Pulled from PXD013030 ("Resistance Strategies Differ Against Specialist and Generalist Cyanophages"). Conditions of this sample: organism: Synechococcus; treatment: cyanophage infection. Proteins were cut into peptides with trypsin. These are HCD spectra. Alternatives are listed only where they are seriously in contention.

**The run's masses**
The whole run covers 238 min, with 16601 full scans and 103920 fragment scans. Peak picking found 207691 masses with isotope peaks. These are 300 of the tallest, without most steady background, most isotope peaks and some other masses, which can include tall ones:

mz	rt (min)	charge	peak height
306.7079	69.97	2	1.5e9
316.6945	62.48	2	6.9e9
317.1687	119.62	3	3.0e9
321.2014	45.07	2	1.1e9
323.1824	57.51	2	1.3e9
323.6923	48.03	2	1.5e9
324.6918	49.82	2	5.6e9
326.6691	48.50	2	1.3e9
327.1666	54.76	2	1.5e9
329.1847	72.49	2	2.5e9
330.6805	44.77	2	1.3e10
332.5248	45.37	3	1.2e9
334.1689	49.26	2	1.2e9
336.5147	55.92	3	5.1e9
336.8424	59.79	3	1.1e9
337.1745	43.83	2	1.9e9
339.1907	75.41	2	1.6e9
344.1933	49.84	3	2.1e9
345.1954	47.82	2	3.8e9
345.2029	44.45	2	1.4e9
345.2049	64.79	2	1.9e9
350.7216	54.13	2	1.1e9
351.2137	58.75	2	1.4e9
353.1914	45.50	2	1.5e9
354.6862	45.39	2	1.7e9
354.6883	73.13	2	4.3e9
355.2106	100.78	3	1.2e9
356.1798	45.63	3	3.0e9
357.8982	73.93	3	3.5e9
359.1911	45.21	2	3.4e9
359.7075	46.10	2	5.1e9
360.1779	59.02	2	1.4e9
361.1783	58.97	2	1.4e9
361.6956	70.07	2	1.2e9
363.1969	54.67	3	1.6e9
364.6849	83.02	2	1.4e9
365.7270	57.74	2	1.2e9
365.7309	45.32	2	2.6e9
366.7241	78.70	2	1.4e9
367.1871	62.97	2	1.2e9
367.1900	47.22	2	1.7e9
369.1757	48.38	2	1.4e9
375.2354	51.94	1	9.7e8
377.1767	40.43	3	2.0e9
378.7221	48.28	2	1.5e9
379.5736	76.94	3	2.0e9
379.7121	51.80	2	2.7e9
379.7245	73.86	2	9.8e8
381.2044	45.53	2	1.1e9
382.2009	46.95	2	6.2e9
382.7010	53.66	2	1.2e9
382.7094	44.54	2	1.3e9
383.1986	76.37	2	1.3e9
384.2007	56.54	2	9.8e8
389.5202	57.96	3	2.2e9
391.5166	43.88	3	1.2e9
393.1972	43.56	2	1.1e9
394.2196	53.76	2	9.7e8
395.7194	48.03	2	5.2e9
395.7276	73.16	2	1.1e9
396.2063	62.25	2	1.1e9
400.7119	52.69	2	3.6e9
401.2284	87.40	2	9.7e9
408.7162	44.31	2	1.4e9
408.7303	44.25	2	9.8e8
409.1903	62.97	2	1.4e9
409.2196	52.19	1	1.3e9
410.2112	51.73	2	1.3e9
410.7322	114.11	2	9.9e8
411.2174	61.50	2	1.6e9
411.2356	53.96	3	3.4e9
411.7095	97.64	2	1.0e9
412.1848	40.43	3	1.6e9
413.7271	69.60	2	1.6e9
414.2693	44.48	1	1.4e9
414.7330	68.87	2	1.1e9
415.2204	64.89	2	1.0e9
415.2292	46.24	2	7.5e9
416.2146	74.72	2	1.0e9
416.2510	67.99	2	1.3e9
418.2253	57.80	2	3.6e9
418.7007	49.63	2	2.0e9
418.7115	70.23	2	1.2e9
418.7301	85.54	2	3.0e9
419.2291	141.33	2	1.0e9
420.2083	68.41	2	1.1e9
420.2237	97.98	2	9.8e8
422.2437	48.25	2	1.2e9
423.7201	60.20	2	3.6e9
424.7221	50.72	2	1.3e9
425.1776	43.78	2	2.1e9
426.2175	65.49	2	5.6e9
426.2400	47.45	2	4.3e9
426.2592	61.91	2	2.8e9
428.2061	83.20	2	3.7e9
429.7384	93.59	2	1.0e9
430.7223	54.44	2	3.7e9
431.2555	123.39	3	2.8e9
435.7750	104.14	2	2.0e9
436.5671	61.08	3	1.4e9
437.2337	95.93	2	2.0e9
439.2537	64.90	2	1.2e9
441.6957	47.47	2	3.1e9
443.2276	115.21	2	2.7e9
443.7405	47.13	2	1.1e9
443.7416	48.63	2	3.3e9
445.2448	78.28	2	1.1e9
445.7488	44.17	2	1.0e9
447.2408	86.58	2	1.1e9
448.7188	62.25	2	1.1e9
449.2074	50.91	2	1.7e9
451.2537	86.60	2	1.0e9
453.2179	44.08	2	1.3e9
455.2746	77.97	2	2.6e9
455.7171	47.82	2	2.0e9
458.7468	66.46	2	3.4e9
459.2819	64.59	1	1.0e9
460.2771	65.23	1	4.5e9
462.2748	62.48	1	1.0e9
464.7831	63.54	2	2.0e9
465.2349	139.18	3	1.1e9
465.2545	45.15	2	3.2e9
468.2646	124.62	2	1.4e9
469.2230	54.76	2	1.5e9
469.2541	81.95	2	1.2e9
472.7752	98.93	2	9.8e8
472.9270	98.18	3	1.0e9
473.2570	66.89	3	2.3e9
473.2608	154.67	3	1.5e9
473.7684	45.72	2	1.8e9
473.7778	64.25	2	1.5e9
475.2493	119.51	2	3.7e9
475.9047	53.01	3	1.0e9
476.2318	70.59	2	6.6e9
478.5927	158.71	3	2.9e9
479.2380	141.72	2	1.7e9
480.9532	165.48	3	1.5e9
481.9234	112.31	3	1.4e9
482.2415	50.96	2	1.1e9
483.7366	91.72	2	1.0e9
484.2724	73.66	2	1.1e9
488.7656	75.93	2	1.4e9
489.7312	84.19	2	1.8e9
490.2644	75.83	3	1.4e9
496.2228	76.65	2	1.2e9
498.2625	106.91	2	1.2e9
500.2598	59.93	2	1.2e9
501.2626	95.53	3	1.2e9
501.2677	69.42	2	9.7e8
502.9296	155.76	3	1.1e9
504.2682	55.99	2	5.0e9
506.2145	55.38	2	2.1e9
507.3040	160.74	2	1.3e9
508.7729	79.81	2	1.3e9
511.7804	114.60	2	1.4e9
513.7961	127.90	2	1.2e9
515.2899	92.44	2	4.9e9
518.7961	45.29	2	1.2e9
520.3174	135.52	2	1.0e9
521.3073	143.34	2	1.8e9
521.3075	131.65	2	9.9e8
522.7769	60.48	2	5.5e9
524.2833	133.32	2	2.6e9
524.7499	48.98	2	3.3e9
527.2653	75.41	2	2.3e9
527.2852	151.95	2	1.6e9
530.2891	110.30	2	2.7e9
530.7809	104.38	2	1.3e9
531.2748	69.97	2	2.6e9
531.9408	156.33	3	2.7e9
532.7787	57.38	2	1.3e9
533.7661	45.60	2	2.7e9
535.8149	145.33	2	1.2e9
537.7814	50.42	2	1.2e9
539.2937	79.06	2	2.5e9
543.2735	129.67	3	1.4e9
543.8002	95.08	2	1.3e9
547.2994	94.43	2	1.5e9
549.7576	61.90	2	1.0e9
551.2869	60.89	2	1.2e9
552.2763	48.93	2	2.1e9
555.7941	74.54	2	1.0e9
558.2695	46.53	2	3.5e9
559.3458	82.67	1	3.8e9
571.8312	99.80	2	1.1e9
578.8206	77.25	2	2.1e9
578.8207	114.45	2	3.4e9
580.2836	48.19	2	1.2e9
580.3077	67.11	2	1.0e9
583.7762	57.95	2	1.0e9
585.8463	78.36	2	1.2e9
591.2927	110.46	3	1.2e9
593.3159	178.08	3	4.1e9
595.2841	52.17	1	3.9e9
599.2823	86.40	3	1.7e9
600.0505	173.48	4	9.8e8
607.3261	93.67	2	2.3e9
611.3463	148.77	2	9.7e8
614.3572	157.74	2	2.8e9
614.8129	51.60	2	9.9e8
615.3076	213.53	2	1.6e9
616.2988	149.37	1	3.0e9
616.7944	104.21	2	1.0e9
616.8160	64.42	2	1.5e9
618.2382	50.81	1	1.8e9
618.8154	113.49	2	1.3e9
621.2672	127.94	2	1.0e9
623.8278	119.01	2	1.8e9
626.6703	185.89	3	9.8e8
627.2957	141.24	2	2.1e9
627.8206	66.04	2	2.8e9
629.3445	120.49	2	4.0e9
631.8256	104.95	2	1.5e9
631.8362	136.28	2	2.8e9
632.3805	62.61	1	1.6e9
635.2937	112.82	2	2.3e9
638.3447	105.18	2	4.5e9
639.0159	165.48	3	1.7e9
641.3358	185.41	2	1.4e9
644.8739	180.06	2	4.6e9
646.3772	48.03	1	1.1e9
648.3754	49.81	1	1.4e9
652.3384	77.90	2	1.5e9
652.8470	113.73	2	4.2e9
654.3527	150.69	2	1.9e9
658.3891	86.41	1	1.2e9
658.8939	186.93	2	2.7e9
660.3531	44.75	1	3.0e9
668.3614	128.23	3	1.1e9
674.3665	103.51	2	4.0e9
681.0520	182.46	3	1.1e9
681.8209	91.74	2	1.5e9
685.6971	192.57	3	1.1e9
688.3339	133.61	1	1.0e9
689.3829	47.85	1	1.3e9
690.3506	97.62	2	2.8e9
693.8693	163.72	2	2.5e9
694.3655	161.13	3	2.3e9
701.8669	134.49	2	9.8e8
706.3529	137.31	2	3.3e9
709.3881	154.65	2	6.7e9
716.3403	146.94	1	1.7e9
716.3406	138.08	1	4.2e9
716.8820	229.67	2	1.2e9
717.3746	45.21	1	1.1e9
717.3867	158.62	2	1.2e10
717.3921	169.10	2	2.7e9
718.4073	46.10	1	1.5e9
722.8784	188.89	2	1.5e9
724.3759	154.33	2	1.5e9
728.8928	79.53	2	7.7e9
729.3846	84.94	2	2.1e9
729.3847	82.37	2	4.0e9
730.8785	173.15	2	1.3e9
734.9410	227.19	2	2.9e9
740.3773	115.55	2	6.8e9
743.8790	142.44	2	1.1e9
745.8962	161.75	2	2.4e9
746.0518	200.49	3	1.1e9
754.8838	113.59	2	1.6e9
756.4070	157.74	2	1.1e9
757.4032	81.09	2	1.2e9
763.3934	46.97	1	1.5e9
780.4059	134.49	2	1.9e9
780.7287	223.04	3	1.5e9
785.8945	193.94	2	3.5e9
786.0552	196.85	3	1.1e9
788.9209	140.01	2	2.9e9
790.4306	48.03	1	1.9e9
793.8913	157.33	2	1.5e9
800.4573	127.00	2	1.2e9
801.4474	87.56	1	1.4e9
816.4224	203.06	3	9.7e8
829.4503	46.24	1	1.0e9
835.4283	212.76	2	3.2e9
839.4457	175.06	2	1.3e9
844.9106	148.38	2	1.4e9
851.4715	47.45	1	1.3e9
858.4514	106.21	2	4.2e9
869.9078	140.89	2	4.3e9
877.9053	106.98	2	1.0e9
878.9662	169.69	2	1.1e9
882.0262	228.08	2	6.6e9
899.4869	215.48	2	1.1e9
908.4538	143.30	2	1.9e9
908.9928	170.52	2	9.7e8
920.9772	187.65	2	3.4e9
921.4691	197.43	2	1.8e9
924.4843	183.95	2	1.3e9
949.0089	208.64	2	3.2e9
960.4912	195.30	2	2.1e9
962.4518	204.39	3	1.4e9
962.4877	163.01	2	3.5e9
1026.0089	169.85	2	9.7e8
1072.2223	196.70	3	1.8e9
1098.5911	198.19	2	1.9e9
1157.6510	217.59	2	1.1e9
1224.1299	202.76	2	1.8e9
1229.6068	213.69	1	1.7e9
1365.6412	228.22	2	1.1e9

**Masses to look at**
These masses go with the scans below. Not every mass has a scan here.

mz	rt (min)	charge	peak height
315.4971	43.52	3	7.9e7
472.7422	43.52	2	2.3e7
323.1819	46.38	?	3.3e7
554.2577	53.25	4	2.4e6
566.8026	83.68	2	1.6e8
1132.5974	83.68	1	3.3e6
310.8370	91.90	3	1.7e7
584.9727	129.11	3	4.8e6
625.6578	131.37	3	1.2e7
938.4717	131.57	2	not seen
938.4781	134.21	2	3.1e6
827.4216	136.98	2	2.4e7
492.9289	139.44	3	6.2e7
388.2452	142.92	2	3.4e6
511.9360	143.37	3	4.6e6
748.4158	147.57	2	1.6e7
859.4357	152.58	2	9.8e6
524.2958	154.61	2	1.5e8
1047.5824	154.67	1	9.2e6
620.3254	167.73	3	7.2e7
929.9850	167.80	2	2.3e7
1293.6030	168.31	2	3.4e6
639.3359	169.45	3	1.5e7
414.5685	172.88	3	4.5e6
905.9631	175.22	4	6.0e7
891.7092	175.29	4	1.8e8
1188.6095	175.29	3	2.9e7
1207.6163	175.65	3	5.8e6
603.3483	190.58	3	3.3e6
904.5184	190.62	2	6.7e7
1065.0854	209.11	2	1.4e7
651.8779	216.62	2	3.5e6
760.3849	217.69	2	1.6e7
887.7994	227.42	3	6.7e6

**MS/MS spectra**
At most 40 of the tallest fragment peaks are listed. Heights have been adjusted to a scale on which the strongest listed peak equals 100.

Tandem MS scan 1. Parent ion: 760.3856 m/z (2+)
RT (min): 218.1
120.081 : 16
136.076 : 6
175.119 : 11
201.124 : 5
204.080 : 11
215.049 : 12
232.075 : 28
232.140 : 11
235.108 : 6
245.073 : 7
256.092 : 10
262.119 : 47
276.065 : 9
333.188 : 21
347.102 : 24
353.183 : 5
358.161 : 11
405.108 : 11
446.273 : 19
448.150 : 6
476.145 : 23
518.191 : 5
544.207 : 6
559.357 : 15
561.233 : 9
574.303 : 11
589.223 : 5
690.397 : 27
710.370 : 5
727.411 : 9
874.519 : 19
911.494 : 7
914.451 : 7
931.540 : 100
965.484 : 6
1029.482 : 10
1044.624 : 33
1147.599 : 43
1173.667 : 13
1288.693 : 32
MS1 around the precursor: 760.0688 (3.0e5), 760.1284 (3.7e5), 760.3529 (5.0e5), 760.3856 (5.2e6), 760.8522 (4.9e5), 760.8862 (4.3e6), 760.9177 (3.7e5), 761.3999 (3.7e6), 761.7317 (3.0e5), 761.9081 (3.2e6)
Annotation: 175.119 (y_1), 204.080 (a_2), 232.075 (b_2), 232.140 (y_2), 276.065 (int(C(cam)D)), 333.188 (y_3), 347.102 (b_3), 358.161 (int(DEL)), 405.108 (int(C(cam)DE)), 446.273 (y_4), 448.150 (a_4), 476.145 (b_4), 518.191 (int(C(cam)DEL)), 559.357 (y_5), 561.233 (a_5), 589.223 (b_5), 690.397 (y_6), 874.519 (y_8), 931.540 (y_9), 1044.624 (y_10), 1173.667 (y_11), 1288.693 (y_12)
Sequence: AC(cam)DELGLAMLLTGR (99%)

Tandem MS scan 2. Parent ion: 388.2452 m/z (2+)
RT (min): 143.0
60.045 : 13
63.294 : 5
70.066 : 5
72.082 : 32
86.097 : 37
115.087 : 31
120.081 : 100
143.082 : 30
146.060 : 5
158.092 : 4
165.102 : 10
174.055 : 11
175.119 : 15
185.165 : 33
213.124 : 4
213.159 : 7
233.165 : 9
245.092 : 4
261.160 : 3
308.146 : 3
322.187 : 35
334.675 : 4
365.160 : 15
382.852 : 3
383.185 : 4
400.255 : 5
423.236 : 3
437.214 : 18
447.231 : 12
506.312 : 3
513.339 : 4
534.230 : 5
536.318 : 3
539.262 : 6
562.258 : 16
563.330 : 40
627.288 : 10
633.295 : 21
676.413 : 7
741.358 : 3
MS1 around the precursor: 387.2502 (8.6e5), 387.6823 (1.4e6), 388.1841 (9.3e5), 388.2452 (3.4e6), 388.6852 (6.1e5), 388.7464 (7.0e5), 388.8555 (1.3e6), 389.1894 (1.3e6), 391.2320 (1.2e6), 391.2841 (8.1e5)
Annotation: 72.082 (imm V), 86.097 (imm L/I), 120.081 (imm F), 158.092 (y_1-NH3), 175.119 (y_1), 185.165 (a_2), 213.159 (b_2), 506.312 (y_4), 563.330 (y_5), 676.413 (y_6)
Sequence: VLGFALR (95%)

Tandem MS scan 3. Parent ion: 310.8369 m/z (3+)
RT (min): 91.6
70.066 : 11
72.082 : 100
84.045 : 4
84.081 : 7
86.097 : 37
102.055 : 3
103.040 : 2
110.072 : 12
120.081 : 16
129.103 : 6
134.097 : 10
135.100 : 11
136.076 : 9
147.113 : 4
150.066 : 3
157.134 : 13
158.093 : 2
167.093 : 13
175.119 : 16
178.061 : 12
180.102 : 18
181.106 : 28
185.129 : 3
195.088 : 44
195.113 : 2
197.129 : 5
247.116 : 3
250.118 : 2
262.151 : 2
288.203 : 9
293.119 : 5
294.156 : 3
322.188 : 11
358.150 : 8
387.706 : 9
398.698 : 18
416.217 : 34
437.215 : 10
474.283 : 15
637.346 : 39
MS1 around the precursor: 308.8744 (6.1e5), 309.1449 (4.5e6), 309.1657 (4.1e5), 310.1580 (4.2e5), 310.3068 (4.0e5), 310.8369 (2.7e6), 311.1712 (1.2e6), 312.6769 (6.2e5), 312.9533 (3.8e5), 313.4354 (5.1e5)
Annotation: 72.082 (imm V), 86.097 (imm L/I), 110.072 (imm H), 129.103 (a_2), 136.076 (imm Y), 158.093 (y_1-NH3), 167.093 (int(GH-CO)), 175.119 (y_1), 195.088 (int(GH)), 288.203 (y_2), 294.156 (b_3), 358.150 (int(GHY)), 387.706 (y_5++), 416.217 (y_6++), 474.283 (y_3), 637.346 (y_4)
Sequence: VGHYWLR (99%)

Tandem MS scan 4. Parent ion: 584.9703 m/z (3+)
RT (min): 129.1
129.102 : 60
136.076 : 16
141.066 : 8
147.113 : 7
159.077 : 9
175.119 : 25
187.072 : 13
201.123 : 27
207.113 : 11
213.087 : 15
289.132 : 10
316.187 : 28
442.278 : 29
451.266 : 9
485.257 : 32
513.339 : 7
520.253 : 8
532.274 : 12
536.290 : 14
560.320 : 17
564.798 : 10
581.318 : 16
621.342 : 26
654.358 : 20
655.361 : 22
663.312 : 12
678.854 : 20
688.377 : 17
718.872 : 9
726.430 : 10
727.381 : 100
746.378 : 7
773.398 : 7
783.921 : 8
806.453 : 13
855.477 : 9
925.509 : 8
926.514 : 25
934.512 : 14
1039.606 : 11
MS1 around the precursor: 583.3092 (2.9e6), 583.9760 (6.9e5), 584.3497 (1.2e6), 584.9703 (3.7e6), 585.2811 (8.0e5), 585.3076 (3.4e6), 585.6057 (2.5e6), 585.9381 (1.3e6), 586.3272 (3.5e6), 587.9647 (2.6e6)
Annotation: 136.076 (imm Y), 159.077 (a_2), 175.119 (y_1), 187.072 (b_2), 451.266 (y_3), 485.257 (y_12+++), 520.253 (int(PDLGH)), 536.290 (y_8++), 564.798 (y_9++), 621.342 (y_10++), 678.854 (y_11++), 718.872 (y_12-NH3++), 727.381 (y_12++), 783.921 (y_13++), 806.453 (y_6), 934.512 (y_7)
Sequence: ADLPDLGHQQQVIYR (90%)
Probable second peptide in the scan: KLASLPDPLGR (2+, m/z 583.85): 442.278 (y_4), 513.339 (b_5), 654.358 (y_6), 925.509 (y_9)

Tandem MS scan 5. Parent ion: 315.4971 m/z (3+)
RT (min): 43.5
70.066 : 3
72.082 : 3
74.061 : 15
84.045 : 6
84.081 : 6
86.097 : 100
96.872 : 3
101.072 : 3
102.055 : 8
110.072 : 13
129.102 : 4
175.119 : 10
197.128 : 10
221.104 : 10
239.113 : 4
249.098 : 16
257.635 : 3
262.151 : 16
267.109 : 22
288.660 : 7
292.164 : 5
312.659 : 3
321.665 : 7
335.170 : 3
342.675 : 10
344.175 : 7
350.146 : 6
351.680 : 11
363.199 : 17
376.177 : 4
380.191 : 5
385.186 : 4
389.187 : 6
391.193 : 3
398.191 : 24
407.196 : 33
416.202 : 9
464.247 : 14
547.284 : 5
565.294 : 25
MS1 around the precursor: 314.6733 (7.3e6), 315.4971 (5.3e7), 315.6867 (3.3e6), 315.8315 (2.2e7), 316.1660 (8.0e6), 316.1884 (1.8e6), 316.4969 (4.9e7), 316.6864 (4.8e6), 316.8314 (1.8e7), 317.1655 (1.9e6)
Annotation: 74.061 (imm T), 84.045 (imm E-H2O), 86.097 (imm L/I), 102.055 (imm E), 110.072 (imm H), 175.119 (y_1), 221.104 (int(HT-H2O)), 239.113 (int(HT)), 249.098 (int(EH-H2O)), 262.151 (y_2), 267.109 (int(EH)), 342.675 (y_6-H2O++), 351.680 (y_6++), 363.199 (y_3), 380.191 (b_3), 407.196 (y_7-H2O++), 416.202 (y_7++), 464.247 (y_4), 547.284 (y_5-H2O), 565.294 (y_5)
Sequence: LEHTTTSR (99%)

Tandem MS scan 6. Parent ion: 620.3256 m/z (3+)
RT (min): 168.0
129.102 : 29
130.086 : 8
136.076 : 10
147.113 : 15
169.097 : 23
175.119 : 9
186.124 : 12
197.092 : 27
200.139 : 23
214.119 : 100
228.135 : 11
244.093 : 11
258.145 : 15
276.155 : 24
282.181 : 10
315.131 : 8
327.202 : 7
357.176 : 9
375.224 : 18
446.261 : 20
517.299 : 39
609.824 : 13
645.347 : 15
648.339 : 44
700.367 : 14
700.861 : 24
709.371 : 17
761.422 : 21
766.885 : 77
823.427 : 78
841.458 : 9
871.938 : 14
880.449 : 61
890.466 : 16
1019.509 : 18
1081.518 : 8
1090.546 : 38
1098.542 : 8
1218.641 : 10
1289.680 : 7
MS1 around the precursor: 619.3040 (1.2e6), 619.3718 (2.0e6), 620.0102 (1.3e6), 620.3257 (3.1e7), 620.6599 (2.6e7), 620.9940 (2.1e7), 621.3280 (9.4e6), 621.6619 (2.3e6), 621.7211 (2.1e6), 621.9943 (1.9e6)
Annotation: 129.102 (y_1-H2O), 130.086 (y_1-NH3), 147.113 (y_1), 186.124 (a_2), 197.092 (b_2-NH3), 200.139 (int(AK)), 214.119 (b_2), 228.135 (int(NI)), 244.093 (int(DQ)), 258.145 (y_2-H2O), 276.155 (y_2), 315.131 (int(DQA)), 327.202 (b_3), 357.176 (int(IDQ)), 375.224 (y_3), 446.261 (y_4), 517.299 (y_5), 609.824 (y_11++), 645.347 (y_12++), 648.339 (y_6), 700.367 (y_13-H2O++), 700.861 (y_13-NH3++), 709.371 (y_13++), 761.422 (y_7), 766.885 (y_14++), 823.427 (y_15++), 871.938 (y_16-NH3++), 880.449 (y_16++), 890.466 (y_8), 1019.509 (y_9), 1081.518 (b_10-NH3), 1090.546 (y_10), 1098.542 (b_10), 1218.641 (y_11), 1289.680 (y_12)
Sequence: VNIDQAKAEELMAAVEK (99%)

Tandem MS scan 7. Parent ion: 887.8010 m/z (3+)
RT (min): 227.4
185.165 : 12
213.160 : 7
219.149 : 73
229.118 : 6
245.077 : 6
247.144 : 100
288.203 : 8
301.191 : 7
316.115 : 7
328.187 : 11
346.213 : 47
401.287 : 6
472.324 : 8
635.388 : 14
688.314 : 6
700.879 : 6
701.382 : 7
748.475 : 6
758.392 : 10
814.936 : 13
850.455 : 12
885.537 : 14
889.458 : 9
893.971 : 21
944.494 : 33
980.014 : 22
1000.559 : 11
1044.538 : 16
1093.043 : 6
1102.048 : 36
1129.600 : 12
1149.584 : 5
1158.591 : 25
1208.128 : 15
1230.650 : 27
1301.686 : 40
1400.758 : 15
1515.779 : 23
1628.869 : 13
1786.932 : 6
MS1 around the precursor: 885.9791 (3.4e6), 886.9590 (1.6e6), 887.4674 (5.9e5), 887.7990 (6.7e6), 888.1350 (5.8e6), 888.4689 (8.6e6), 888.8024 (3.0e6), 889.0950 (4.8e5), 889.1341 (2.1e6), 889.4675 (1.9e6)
Annotation: 185.165 (int(VL-CO)), 213.160 (int(VL)), 219.149 (a_2), 229.118 (int(LD)), 245.077 (int(DE)), 247.144 (b_2), 288.203 (y_2), 316.115 (int(DEA)), 328.187 (int(VLD)), 346.213 (b_3), 401.287 (y_3), 472.324 (y_4), 635.388 (y_5), 700.879 (y_12++), 701.382 (y_12++ M+1), 748.475 (y_6), 758.392 (y_13++), 814.936 (y_14++), 850.455 (y_15++), 885.537 (y_7), 893.971 (y_16++), 944.494 (y_17++), 980.014 (y_18++), 1000.559 (y_8), 1044.538 (y_19++), 1093.043 (y_20-H2O++), 1102.048 (y_20++), 1129.600 (y_9), 1149.584 (y_21-H2O++), 1158.591 (y_21++), 1208.128 (y_22++), 1230.650 (y_10), 1301.686 (y_11), 1400.758 (y_12), 1515.779 (y_13), 1628.869 (y_14), 1786.932 (y_16)
Sequence: FVVLDEATSALDVATEDHLYALLR (99%)

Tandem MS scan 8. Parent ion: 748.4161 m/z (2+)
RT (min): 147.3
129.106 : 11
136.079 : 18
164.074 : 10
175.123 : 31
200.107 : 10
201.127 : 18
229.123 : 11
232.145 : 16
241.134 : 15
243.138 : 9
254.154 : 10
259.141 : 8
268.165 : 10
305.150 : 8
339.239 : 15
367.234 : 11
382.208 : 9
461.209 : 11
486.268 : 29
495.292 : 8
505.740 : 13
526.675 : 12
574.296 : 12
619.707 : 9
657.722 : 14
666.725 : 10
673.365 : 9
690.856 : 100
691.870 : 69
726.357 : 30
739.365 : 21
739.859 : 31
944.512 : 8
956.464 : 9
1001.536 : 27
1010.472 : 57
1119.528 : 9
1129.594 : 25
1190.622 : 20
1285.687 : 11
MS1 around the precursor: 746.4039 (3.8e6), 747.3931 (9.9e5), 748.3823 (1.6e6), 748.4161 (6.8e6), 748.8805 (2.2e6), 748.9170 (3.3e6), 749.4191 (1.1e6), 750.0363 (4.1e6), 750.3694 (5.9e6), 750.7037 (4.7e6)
Annotation: 268.165 (b_3), 339.239 (a_4), 367.234 (b_4), 382.208 (int(PGVQ)), 461.209 (y_5), 495.292 (b_5), 574.296 (y_6), 673.365 (y_7), 691.870 (y_15++), 944.512 (y_10), 1001.536 (y_11), 1129.594 (y_12), 1285.687 (y_14)
Sequence: LPGVQGGTLVLGGDGR (99%)

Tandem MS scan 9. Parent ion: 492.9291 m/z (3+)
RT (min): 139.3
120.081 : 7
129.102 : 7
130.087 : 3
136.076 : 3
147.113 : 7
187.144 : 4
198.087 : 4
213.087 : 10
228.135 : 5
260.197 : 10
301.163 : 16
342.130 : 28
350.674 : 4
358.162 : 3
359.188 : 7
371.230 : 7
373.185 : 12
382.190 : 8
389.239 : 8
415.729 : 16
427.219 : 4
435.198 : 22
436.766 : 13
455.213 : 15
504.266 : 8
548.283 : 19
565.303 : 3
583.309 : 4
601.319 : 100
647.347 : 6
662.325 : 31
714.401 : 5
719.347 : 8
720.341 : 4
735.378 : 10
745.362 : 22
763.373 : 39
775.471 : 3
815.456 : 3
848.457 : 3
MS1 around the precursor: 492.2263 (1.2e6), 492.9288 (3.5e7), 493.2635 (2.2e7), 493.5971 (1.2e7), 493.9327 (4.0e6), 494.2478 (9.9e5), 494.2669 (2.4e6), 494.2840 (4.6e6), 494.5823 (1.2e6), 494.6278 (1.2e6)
Annotation: 129.102 (y_1-H2O), 130.087 (y_1-NH3), 136.076 (imm Y), 147.113 (y_1), 213.087 (int(PD)), 228.135 (int(LN)), 260.197 (y_2), 301.163 (y_5++), 342.130 (int(PDE)), 358.162 (int(DEL)), 371.230 (y_3-H2O), 373.185 (b_6-H2O++), 382.190 (b_6++), 389.239 (y_3), 427.219 (int(TLPD)), 435.198 (b_3), 455.213 (int(LPDE)), 504.266 (y_4), 548.283 (b_4), 583.309 (y_5-H2O), 601.319 (y_5), 662.325 (b_5), 714.401 (y_6), 735.378 (a_6), 745.362 (b_6-H2O), 763.373 (b_6), 815.456 (y_7)
Sequence: RYDLNTLPDELK (99%)

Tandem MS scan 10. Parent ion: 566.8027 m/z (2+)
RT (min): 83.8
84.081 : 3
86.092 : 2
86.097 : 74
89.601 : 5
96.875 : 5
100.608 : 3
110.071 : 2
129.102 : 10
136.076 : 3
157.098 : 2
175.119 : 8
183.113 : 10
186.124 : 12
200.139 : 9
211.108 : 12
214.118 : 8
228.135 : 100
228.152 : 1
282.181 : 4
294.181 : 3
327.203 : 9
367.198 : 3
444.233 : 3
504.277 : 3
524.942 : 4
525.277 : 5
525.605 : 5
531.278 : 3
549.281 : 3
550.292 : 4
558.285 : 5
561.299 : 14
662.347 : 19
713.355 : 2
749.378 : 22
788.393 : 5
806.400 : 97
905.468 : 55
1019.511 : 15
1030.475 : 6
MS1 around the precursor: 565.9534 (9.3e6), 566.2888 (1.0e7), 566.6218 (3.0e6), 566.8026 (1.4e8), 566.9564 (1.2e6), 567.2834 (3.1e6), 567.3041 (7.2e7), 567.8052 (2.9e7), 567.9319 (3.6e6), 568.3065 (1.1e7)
Annotation: 86.097 (imm L/I), 129.102 (int(VG-CO)), 157.098 (int(VG)), 175.119 (y_1), 186.124 (int(NV-CO)), 200.139 (a_2), 211.108 (b_2-NH3), 214.118 (int(NV)), 228.135 (b_2), 327.203 (b_3), 367.198 (b_4-NH3), 444.233 (y_9-H2O++), 504.277 (y_4), 558.285 (prec-NH3++), 561.299 (y_5), 662.347 (y_6), 749.378 (y_7), 788.393 (y_8-H2O), 806.400 (y_8), 905.468 (y_9), 1019.511 (y_10)
Sequence: INVGSTGSIER (99%)

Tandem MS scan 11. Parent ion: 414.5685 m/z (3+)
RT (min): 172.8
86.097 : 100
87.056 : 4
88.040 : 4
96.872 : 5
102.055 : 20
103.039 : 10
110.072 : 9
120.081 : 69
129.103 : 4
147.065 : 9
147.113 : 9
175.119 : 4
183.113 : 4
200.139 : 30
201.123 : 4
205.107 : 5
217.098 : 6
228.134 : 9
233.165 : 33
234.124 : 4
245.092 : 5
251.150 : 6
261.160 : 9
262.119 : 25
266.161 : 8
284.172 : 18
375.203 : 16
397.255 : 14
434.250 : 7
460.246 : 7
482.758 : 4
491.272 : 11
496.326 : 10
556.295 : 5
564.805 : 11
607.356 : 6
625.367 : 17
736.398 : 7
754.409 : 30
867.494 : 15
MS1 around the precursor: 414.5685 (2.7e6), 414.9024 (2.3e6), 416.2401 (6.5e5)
Annotation: 86.097 (imm L/I), 87.056 (imm N), 102.055 (imm E), 110.072 (imm H), 120.081 (imm F), 129.103 (y_1-H2O), 147.113 (y_1), 200.139 (int(NL-CO)), 228.134 (int(NL)), 233.165 (a_2), 234.124 (int(FN-CO)), 251.150 (int(LH)), 261.160 (b_2), 262.119 (int(FN)), 266.161 (y_2-H2O), 284.172 (y_2), 375.203 (b_3), 397.255 (y_3), 434.250 (y_7++), 482.758 (y_8-NH3++), 491.272 (y_8++), 496.326 (y_4), 556.295 (y_9-NH3++), 564.805 (y_9++), 607.356 (y_5-H2O), 625.367 (y_5), 736.398 (y_6-H2O), 754.409 (y_6), 867.494 (y_7)
Sequence: LFNLEEVLHK (99%)

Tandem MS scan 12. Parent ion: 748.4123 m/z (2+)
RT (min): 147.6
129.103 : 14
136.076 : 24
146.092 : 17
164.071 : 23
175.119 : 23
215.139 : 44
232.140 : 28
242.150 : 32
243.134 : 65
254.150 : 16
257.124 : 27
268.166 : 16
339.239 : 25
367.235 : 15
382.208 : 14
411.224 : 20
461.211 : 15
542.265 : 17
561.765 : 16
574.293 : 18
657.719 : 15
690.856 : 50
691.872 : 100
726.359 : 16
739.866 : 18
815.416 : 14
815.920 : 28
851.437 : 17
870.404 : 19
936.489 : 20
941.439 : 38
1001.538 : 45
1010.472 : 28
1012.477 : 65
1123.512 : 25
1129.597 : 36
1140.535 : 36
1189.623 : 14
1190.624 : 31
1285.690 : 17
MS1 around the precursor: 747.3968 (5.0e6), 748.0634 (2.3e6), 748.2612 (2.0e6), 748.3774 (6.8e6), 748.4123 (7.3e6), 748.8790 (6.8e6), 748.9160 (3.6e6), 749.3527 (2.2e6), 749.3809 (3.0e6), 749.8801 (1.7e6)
The same precursor as scan 8 and at about the same time. Shared peaks include that scan's b_3, b_4, y_5, y_6, y_11, y_12, y_14 and y_15++.
Annotation: 175.119 (y_1), 232.140 (y_2), 254.150 (int(PGV)), 268.166 (b_3), 339.239 (a_4), 367.235 (b_4), 382.208 (int(PGVQ)), 461.211 (y_5), 574.293 (y_6), 691.872 (y_15++), 1001.538 (y_11), 1129.597 (y_12), 1285.690 (y_14)
Sequence: LPGVQGGTLVLGGDGR (99%)

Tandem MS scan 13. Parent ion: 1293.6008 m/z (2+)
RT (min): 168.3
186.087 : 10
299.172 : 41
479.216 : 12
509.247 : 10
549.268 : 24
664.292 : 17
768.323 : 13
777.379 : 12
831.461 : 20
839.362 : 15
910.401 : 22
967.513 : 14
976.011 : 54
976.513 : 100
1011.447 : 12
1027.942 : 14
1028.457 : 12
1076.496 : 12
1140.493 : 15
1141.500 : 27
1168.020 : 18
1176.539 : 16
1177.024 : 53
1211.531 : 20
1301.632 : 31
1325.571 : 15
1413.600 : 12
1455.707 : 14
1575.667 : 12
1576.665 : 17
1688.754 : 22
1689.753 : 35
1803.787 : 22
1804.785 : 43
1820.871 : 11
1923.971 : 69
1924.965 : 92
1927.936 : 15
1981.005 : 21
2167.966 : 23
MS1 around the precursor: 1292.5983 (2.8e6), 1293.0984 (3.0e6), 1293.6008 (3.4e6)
Annotation: -
Sequence: unidentified

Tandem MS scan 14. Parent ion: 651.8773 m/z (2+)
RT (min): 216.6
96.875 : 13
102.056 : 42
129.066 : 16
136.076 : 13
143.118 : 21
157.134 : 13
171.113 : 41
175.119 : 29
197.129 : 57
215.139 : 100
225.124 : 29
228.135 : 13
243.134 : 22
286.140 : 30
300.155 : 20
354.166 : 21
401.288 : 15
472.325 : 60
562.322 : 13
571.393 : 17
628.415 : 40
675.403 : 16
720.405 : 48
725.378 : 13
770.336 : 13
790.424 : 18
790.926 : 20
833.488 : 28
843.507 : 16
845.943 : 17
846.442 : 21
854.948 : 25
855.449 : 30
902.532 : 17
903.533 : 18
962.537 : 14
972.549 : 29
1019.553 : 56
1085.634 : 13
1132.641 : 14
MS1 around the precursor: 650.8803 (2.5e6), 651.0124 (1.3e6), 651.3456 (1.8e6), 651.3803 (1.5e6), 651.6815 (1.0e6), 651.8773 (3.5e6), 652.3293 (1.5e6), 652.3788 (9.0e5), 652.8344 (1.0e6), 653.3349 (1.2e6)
Annotation: 102.056 (imm E), 143.118 (a_2), 171.113 (b_2), 175.119 (y_1), 286.140 (int(GLD)), 300.155 (int(IGE)), 720.405 (y_6), 833.488 (y_7), 962.537 (y_8), 1019.553 (y_9), 1132.641 (y_10)
Sequence: VAIGELGLDLFR (99%)

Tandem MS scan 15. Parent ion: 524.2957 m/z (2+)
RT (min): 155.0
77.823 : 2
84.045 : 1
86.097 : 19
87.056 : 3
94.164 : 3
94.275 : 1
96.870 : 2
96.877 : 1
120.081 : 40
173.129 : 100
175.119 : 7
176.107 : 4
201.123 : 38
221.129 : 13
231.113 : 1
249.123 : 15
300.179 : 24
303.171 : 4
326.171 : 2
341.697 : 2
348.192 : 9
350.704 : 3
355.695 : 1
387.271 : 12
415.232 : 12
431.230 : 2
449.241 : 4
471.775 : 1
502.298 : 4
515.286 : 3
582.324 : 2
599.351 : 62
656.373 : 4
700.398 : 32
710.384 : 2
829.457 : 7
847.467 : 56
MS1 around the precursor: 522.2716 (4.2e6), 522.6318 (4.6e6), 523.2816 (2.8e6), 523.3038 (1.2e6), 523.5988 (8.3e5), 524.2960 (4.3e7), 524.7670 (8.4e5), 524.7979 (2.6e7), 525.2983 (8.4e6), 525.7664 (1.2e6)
Annotation: 86.097 (imm L/I), 120.081 (imm F), 173.129 (a_2), 175.119 (y_1), 201.123 (b_2), 221.129 (int(FT-CO)), 231.113 (int(FT-H2O)), 249.123 (int(FT)), 300.179 (y_5++), 326.171 (int(PDL)), 341.697 (y_6-H2O++), 348.192 (b_3), 350.704 (y_6++), 387.271 (y_3), 415.232 (y_7-H2O++), 431.230 (b_4-H2O), 449.241 (b_4), 471.775 (y_8-H2O++), 502.298 (y_4), 515.286 (prec-H2O++), 582.324 (y_5-NH3), 599.351 (y_5), 700.398 (y_6), 829.457 (y_7-H2O), 847.467 (y_7)
Sequence: SLFTPDLVR (99%)

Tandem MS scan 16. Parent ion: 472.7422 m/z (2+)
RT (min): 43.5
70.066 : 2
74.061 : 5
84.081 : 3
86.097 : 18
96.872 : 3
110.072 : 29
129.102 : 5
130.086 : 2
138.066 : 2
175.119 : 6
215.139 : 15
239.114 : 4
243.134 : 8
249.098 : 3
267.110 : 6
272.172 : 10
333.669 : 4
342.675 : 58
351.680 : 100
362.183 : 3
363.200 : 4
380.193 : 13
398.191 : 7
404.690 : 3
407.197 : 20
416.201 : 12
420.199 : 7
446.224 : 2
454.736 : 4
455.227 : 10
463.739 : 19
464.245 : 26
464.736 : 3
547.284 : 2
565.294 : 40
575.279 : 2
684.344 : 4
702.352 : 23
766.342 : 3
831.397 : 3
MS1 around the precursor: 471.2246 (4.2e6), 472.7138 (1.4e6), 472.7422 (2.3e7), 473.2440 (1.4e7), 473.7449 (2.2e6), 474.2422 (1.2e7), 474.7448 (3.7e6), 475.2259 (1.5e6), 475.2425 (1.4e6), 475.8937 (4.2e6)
Same neutral mass as scan 5, in a different charge state and at about the same time. Recurring here: scan 5's b_3, y_1, y_3, y_4, y_5, y_6++ and y_7++.
Annotation: 74.061 (imm T), 86.097 (imm L/I), 110.072 (imm H), 175.119 (y_1), 215.139 (a_2), 239.114 (int(HT)), 243.134 (b_2), 249.098 (int(EH-H2O)), 267.110 (int(EH)), 342.675 (y_6-H2O++), 351.680 (y_6++), 362.183 (b_3-H2O), 363.200 (y_3), 380.193 (b_3), 407.197 (y_7-H2O++), 416.201 (y_7++), 463.739 (prec-H2O++), 464.245 (y_4), 547.284 (y_5-H2O), 565.294 (y_5), 684.344 (y_6-H2O), 702.352 (y_6), 831.397 (y_7)
Sequence: LEHTTTSR (99%)

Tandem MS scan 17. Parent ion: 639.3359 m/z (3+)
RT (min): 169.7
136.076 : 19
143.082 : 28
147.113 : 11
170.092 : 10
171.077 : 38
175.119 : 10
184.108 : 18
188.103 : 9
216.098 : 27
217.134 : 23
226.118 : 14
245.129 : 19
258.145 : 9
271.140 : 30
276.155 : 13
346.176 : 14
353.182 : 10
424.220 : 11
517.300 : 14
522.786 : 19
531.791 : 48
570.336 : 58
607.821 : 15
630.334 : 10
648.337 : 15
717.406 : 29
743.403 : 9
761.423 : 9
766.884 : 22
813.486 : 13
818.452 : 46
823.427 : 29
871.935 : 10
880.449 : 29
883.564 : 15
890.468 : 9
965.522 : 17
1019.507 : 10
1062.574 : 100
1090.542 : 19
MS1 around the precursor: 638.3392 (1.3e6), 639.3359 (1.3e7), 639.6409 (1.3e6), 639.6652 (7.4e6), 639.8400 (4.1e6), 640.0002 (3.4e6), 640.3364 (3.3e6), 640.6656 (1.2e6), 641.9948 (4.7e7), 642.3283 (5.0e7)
Relative to scan 6, the neutral mass is about 57.03 Da heavier. Shared peaks include that scan's y_6, y_7, y_8, y_9, y_10, y_14++, y_15++ and y_16++.
Annotation: 147.113 (y_1), 258.145 (y_2-H2O), 271.140 (b_2), 276.155 (y_2), 517.300 (y_5), 630.334 (y_6-H2O), 648.337 (y_6), 761.423 (y_7), 766.884 (y_14++), 823.427 (y_15++), 871.935 (y_16-NH3++), 880.449 (y_16++), 890.468 (y_8), 1019.507 (y_9), 1090.542 (y_10)
Sequence: (cam)-VNIDQAKAEELMAAVEK (70%) / another sequence or form (30%)

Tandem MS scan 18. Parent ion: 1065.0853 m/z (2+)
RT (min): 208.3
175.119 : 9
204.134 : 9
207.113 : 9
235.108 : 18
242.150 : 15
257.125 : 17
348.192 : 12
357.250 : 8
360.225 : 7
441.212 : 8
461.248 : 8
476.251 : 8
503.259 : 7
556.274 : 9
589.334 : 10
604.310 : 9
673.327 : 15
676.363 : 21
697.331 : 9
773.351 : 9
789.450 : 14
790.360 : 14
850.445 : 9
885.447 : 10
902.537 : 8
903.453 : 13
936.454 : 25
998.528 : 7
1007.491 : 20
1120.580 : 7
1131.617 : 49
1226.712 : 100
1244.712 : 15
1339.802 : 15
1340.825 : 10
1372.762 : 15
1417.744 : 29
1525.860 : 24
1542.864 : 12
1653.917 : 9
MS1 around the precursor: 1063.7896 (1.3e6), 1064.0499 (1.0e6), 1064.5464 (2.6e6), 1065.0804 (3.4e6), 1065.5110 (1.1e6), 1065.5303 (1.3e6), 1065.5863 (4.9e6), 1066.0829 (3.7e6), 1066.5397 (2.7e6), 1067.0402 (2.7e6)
Annotation: 175.119 (y_1), 207.113 (int(YA-CO)), 235.108 (int(YA)), 242.150 (int(LQ)), 257.125 (int(QQ)), 348.192 (int(AIY)), 441.212 (b_5-H2O), 503.259 (y_5), 850.445 (y_8), 885.447 (b_9), 998.528 (b_10), 1131.617 (y_11), 1244.712 (y_12), 1372.762 (y_13), 1542.864 (y_15)
Sequence: GSSVQQGLQLPAIYALAAEGR (90%)

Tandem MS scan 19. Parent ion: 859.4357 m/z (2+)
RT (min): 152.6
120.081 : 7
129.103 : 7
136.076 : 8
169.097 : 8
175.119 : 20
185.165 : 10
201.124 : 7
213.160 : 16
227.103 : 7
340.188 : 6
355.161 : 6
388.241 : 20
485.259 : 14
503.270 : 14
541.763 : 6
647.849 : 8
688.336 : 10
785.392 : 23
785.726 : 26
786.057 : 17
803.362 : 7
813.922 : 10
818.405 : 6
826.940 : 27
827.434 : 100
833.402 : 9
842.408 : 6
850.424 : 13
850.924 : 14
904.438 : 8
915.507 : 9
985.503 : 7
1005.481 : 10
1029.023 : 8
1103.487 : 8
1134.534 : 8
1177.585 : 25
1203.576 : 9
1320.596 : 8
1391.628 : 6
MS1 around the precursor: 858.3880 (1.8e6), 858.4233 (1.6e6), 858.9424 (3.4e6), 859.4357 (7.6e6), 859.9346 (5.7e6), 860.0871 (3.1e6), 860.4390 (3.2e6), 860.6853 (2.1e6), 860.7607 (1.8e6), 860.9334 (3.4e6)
Annotation: -
Sequence: none found

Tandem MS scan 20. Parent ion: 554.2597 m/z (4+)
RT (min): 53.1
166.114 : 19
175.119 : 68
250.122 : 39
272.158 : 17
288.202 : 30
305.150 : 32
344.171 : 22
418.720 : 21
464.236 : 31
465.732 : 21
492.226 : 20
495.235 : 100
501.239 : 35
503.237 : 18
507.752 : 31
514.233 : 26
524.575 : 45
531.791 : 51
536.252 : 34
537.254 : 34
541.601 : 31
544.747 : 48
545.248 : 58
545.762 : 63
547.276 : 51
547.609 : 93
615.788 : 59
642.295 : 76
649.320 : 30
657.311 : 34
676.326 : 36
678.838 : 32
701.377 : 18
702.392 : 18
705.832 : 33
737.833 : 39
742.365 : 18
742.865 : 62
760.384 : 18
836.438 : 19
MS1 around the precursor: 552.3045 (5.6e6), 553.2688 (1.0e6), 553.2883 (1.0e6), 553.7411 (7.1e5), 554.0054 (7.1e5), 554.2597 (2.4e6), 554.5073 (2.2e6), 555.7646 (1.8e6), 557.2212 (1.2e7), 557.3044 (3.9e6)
Annotation: 166.114 (y_2++), 175.119 (y_1), 464.236 (y_8++), 492.226 (b_8++), 507.752 (y_9++), 514.233 (b_4), 524.575 (y_14+++), 615.788 (y_11++), 642.295 (b_5), 657.311 (y_17+++), 705.832 (y_13-CH4SO++), 737.833 (y_13++)
Sequence: DQNRQPPM(ox)SESPGTPEDRR with an M+1 precursor (95%)

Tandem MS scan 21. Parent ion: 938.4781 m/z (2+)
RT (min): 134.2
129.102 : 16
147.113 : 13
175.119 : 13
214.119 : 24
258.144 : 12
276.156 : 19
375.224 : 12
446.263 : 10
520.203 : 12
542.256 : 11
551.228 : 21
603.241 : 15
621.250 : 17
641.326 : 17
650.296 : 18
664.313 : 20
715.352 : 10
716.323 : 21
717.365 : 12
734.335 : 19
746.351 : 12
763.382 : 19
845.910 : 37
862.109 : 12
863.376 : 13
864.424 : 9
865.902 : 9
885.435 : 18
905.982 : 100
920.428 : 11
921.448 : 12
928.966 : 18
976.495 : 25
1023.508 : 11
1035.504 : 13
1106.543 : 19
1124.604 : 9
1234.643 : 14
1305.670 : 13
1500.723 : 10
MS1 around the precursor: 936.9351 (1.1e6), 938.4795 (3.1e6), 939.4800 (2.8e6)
Annotation: 129.102 (y_1-H2O), 147.113 (y_1), 214.119 (b_2), 258.144 (y_2-H2O), 276.156 (y_2), 375.224 (y_3), 446.263 (y_4), 641.326 (b_6), 715.352 (b_13++), 717.365 (y_13++), 905.982 (prec-CH4SO++), 928.966 (prec-H2O++), 1035.504 (y_9), 1106.543 (y_10), 1234.643 (y_11), 1305.670 (y_12), 1500.723 (b_14)
Sequence: VNIDQAKAEELM(ox)AAVEK with an M+1 precursor (99%)

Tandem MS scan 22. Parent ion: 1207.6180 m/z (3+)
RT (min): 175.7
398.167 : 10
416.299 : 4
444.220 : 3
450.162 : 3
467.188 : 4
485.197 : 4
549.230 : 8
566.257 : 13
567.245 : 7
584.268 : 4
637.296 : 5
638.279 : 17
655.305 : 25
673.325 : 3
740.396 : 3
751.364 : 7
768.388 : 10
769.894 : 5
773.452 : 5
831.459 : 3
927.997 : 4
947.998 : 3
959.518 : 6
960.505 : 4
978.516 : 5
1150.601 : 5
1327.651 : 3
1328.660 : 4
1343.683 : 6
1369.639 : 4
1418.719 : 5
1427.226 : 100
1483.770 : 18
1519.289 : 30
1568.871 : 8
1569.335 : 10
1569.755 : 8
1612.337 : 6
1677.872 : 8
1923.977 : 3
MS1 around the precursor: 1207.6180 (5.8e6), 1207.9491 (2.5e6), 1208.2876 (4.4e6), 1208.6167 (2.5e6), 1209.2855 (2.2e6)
Annotation: 398.167 (b_4), 416.299 (y_3), 467.188 (b_5-H2O), 485.197 (b_5), 566.257 (b_6-H2O), 584.268 (b_6), 637.296 (b_7-H2O), 655.305 (b_7), 740.396 (a_8), 768.388 (b_8), 773.452 (y_6), 927.997 (y_16++), 959.518 (y_8), 978.516 (y_17++), 1150.601 (y_32+++), 1418.719 (y_26-NH3++), 1427.226 (y_26++), 1483.770 (y_27++), 1519.289 (y_28++), 1612.337 (y_30++)
Sequence: (cam)-GGPESVALPASEQSQAVTPVKVEEVDADLEDLKR (15%) / GGPE(cam)SVALPASEQSQAVTPVKVEEVDADLEDLKR (15%) / another sequence or form (70%)
Positional isomers that this scan does not fully resolve.

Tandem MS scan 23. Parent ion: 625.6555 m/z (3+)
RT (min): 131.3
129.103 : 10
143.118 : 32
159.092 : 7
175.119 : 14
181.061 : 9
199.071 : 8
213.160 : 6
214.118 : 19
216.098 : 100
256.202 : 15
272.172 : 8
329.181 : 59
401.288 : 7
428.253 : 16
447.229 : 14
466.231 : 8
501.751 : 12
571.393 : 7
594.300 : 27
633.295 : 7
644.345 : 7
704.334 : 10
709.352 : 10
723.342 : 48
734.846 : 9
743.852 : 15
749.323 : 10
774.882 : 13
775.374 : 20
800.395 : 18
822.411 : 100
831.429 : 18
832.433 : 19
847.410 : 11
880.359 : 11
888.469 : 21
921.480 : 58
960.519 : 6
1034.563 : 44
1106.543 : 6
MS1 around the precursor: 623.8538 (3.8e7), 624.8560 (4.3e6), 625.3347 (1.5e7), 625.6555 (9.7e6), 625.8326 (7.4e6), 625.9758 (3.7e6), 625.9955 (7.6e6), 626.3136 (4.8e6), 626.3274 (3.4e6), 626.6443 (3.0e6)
Against scan 6, the neutral mass is about 15.99 Da heavier. Shared peaks include that scan's b_2. Shifted by that mass, divided by the ion's charge: that scan's y_10 to 1106.543, y_14++ to 774.882, y_15++ to 831.429.
Annotation: 129.103 (y_1-H2O), 214.118 (b_2), 428.253 (y_4-H2O), 644.345 (y_12-H2O++), 774.882 (y_14++), 800.395 (b_15++), 822.411 (y_15-H2O++), 831.429 (y_15++), 1106.543 (y_10)
Sequence: VNIDQAKAEELM(ox)AAVEK (90%)
Probable second peptide in the scan: SQLVVEFSNAR (2+, m/z 625.33): 175.119 (y_1), 216.098 (b_2), 329.181 (b_3), 447.229 (y_4), 594.300 (y_5), 723.342 (y_6), 921.480 (y_8), 1034.563 (y_9)

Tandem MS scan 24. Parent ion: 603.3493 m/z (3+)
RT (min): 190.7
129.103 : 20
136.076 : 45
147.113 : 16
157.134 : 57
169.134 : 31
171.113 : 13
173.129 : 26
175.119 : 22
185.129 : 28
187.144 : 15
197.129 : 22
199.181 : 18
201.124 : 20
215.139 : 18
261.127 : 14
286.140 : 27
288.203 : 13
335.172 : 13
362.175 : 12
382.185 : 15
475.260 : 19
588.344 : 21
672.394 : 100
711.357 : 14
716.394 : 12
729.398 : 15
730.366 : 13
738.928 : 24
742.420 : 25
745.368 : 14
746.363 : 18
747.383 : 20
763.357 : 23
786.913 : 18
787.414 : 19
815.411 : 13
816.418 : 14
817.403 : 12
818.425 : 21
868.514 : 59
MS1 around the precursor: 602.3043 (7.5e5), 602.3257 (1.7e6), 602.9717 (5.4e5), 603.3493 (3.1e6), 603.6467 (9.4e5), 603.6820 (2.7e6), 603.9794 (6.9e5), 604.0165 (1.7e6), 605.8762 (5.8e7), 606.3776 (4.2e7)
Annotation: 129.103 (y_1-H2O), 147.113 (y_1), 187.144 (a_2), 197.129 (b_2-H2O), 215.139 (b_2), 362.175 (int(TLM(ox))), 475.260 (b_4), 588.344 (b_5), 672.394 (y_6), 742.420 (b_7), 868.514 (y_8)
Sequence: LTLM(ox)IPGPTPVPESVLK (90%)

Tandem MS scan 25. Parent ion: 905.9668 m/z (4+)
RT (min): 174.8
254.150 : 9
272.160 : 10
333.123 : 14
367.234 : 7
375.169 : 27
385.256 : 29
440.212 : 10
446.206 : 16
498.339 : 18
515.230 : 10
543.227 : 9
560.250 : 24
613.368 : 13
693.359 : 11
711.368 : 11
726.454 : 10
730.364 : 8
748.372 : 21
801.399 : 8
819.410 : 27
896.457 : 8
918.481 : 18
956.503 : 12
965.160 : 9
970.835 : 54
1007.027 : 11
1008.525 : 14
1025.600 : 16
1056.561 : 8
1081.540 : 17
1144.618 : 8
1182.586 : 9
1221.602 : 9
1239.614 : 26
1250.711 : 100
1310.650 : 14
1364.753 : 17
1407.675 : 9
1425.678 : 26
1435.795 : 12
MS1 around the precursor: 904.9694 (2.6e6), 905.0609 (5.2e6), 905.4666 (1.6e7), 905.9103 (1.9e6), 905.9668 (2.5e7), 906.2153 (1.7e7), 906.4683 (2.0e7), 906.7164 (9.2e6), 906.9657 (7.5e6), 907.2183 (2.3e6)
Annotation: -
Sequence: no confident match

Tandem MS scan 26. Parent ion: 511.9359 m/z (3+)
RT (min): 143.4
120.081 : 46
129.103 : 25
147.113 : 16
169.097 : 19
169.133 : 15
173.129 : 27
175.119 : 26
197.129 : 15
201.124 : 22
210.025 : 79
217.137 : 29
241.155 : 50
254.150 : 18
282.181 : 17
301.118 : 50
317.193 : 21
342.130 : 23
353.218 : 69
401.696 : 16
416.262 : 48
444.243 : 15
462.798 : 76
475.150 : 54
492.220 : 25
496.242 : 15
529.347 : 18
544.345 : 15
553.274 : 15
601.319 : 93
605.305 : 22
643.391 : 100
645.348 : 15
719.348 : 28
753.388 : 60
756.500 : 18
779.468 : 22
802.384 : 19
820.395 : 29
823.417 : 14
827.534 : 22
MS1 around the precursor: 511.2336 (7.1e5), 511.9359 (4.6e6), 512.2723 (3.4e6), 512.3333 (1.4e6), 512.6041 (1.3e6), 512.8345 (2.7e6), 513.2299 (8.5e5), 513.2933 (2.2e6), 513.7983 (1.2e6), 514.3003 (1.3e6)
Annotation: 129.103 (y_1-H2O), 147.113 (y_1), 401.696 (b_6-H2O++), 492.220 (b_3), 601.319 (y_5), 605.305 (b_4), 719.348 (b_5), 802.384 (b_6-H2O), 820.395 (b_6)
Sequence: (cam)-RYDLNTLPDELK (50%) / RYD(cam)LNTLPDELK (15%) / another sequence or form (35%)
Positional isomers that this scan does not fully resolve.

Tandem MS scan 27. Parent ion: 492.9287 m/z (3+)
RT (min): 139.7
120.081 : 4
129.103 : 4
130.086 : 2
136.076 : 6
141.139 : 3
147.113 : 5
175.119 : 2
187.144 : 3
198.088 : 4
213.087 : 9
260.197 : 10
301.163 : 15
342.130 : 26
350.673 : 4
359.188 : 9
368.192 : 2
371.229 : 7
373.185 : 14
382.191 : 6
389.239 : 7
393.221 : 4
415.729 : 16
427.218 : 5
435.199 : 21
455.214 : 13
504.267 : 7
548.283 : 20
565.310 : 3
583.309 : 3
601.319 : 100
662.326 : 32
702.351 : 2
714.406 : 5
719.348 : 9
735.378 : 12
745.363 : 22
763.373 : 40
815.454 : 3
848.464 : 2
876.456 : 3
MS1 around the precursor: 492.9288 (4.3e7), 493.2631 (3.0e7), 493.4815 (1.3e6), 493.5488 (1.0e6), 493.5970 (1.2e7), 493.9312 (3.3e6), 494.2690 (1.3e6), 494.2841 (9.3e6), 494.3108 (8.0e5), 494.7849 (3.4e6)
Same precursor as scan 9 and at about the same time. Recurring here: that scan's y_1, y_2, y_3, y_4, y_5, y_5++, y_6 and y_7.
Annotation: 129.103 (y_1-H2O), 130.086 (y_1-NH3), 136.076 (imm Y), 147.113 (y_1), 213.087 (int(PD)), 260.197 (y_2), 301.163 (y_5++), 342.130 (int(PDE)), 371.229 (y_3-H2O), 373.185 (b_6-H2O++), 382.191 (b_6++), 389.239 (y_3), 427.218 (int(TLPD)), 435.199 (b_3), 455.214 (int(LPDE)), 504.267 (y_4), 548.283 (b_4), 583.309 (y_5-H2O), 601.319 (y_5), 662.326 (b_5), 714.406 (y_6), 735.378 (a_6), 745.363 (b_6-H2O), 763.373 (b_6), 815.454 (y_7), 848.464 (a_7), 876.456 (b_7)
Sequence: RYDLNTLPDELK (99%)

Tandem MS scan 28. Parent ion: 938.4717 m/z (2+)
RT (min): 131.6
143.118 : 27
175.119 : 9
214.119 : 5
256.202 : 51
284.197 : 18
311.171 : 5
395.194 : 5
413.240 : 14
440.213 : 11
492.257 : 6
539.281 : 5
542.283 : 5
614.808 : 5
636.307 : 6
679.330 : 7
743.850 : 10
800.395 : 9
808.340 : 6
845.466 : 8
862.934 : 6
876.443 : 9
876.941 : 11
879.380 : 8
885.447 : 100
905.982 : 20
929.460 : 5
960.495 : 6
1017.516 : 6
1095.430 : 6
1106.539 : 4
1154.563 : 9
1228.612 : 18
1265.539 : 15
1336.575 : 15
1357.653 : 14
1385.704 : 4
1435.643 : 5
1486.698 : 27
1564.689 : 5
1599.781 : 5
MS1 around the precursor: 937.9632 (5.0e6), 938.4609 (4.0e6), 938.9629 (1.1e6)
Annotation: -
Sequence: no peptide assigned

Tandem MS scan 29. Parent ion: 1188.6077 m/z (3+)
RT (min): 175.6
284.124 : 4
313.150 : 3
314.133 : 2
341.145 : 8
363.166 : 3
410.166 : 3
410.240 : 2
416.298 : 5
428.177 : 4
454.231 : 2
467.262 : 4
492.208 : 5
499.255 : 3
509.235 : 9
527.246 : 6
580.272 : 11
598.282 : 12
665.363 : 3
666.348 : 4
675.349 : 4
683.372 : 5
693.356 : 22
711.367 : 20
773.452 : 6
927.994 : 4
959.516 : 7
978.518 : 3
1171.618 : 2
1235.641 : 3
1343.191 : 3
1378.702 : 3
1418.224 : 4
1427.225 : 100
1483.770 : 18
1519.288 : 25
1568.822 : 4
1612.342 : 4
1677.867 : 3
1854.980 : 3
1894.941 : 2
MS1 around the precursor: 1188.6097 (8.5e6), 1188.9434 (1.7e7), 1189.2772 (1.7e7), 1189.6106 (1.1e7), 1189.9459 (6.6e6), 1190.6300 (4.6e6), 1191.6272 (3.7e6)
Annotation: 284.124 (int(GPE)), 313.150 (a_4), 314.133 (int(PES)), 341.145 (b_4), 410.166 (b_5-H2O), 416.298 (y_3), 428.177 (b_5), 499.255 (a_6), 509.235 (b_6-H2O), 527.246 (b_6), 580.272 (b_7-H2O), 598.282 (b_7), 683.372 (a_8), 693.356 (b_8-H2O), 711.367 (b_8), 773.452 (y_6), 927.994 (y_16++), 959.516 (y_8), 978.518 (y_17++), 1343.191 (y_24++), 1378.702 (y_25++), 1418.224 (y_26-H2O++), 1427.225 (y_26++), 1483.770 (y_27++), 1519.288 (y_28++), 1568.822 (y_29++), 1612.342 (y_30++), 1854.980 (y_16)
Sequence: GGPESVALPASEQSQAVTPVKVEEVDADLEDLKR (90%)

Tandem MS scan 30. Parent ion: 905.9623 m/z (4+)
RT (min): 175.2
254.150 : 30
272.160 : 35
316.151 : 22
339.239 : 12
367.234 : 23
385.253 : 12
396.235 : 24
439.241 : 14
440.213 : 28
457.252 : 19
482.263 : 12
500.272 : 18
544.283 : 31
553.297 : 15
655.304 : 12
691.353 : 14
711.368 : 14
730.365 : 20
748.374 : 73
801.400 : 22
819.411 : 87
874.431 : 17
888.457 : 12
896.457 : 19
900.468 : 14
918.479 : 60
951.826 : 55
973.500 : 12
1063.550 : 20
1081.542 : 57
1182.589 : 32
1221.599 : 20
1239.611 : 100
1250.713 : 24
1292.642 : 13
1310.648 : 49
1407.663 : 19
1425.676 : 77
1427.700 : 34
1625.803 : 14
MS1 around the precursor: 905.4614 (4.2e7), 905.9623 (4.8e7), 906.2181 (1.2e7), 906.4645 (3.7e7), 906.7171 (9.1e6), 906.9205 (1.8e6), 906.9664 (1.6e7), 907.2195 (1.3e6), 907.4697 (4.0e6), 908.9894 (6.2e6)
Annotation: -
Sequence: no reliable match

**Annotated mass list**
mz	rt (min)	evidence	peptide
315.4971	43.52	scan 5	LEHTTTSR
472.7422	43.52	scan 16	LEHTTTSR
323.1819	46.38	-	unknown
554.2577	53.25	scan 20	DQNRQPPM(ox)SESPGTPEDRR with an M+1 precursor
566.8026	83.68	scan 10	INVGSTGSIER
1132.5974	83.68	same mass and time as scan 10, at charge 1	INVGSTGSIER
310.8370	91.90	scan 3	VGHYWLR
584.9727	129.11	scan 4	ADLPDLGHQQQVIYR
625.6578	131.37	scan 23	VNIDQAKAEELM(ox)AAVEK
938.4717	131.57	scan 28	unknown
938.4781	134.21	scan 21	VNIDQAKAEELM(ox)AAVEK with an M+1 precursor
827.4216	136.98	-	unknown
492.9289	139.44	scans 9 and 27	RYDLNTLPDELK
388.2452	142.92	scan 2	VLGFALR
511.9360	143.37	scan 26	(cam)-RYDLNTLPDELK (only a guess)
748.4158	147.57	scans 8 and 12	LPGVQGGTLVLGGDGR
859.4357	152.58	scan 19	unknown
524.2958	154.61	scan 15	SLFTPDLVR
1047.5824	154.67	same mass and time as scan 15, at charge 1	SLFTPDLVR
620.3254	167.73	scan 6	VNIDQAKAEELMAAVEK
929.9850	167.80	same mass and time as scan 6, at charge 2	VNIDQAKAEELMAAVEK
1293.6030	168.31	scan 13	unknown
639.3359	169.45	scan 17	(cam)-VNIDQAKAEELMAAVEK (uncertain)
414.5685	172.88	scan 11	LFNLEEVLHK
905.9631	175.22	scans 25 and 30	unknown
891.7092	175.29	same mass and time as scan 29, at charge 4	GGPESVALPASEQSQAVTPVKVEEVDADLEDLKR
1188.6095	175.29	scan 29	GGPESVALPASEQSQAVTPVKVEEVDADLEDLKR
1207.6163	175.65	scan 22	(cam)-GGPESVALPASEQSQAVTPVKVEEVDADLEDLKR (only a guess)
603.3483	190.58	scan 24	LTLM(ox)IPGPTPVPESVLK
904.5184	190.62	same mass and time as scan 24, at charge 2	LTLM(ox)IPGPTPVPESVLK
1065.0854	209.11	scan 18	GSSVQQGLQLPAIYALAAEGR
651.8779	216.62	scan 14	VAIGELGLDLFR
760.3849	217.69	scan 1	AC(cam)DELGLAMLLTGR
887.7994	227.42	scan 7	FVVLDEATSALDVATEDHLYALLR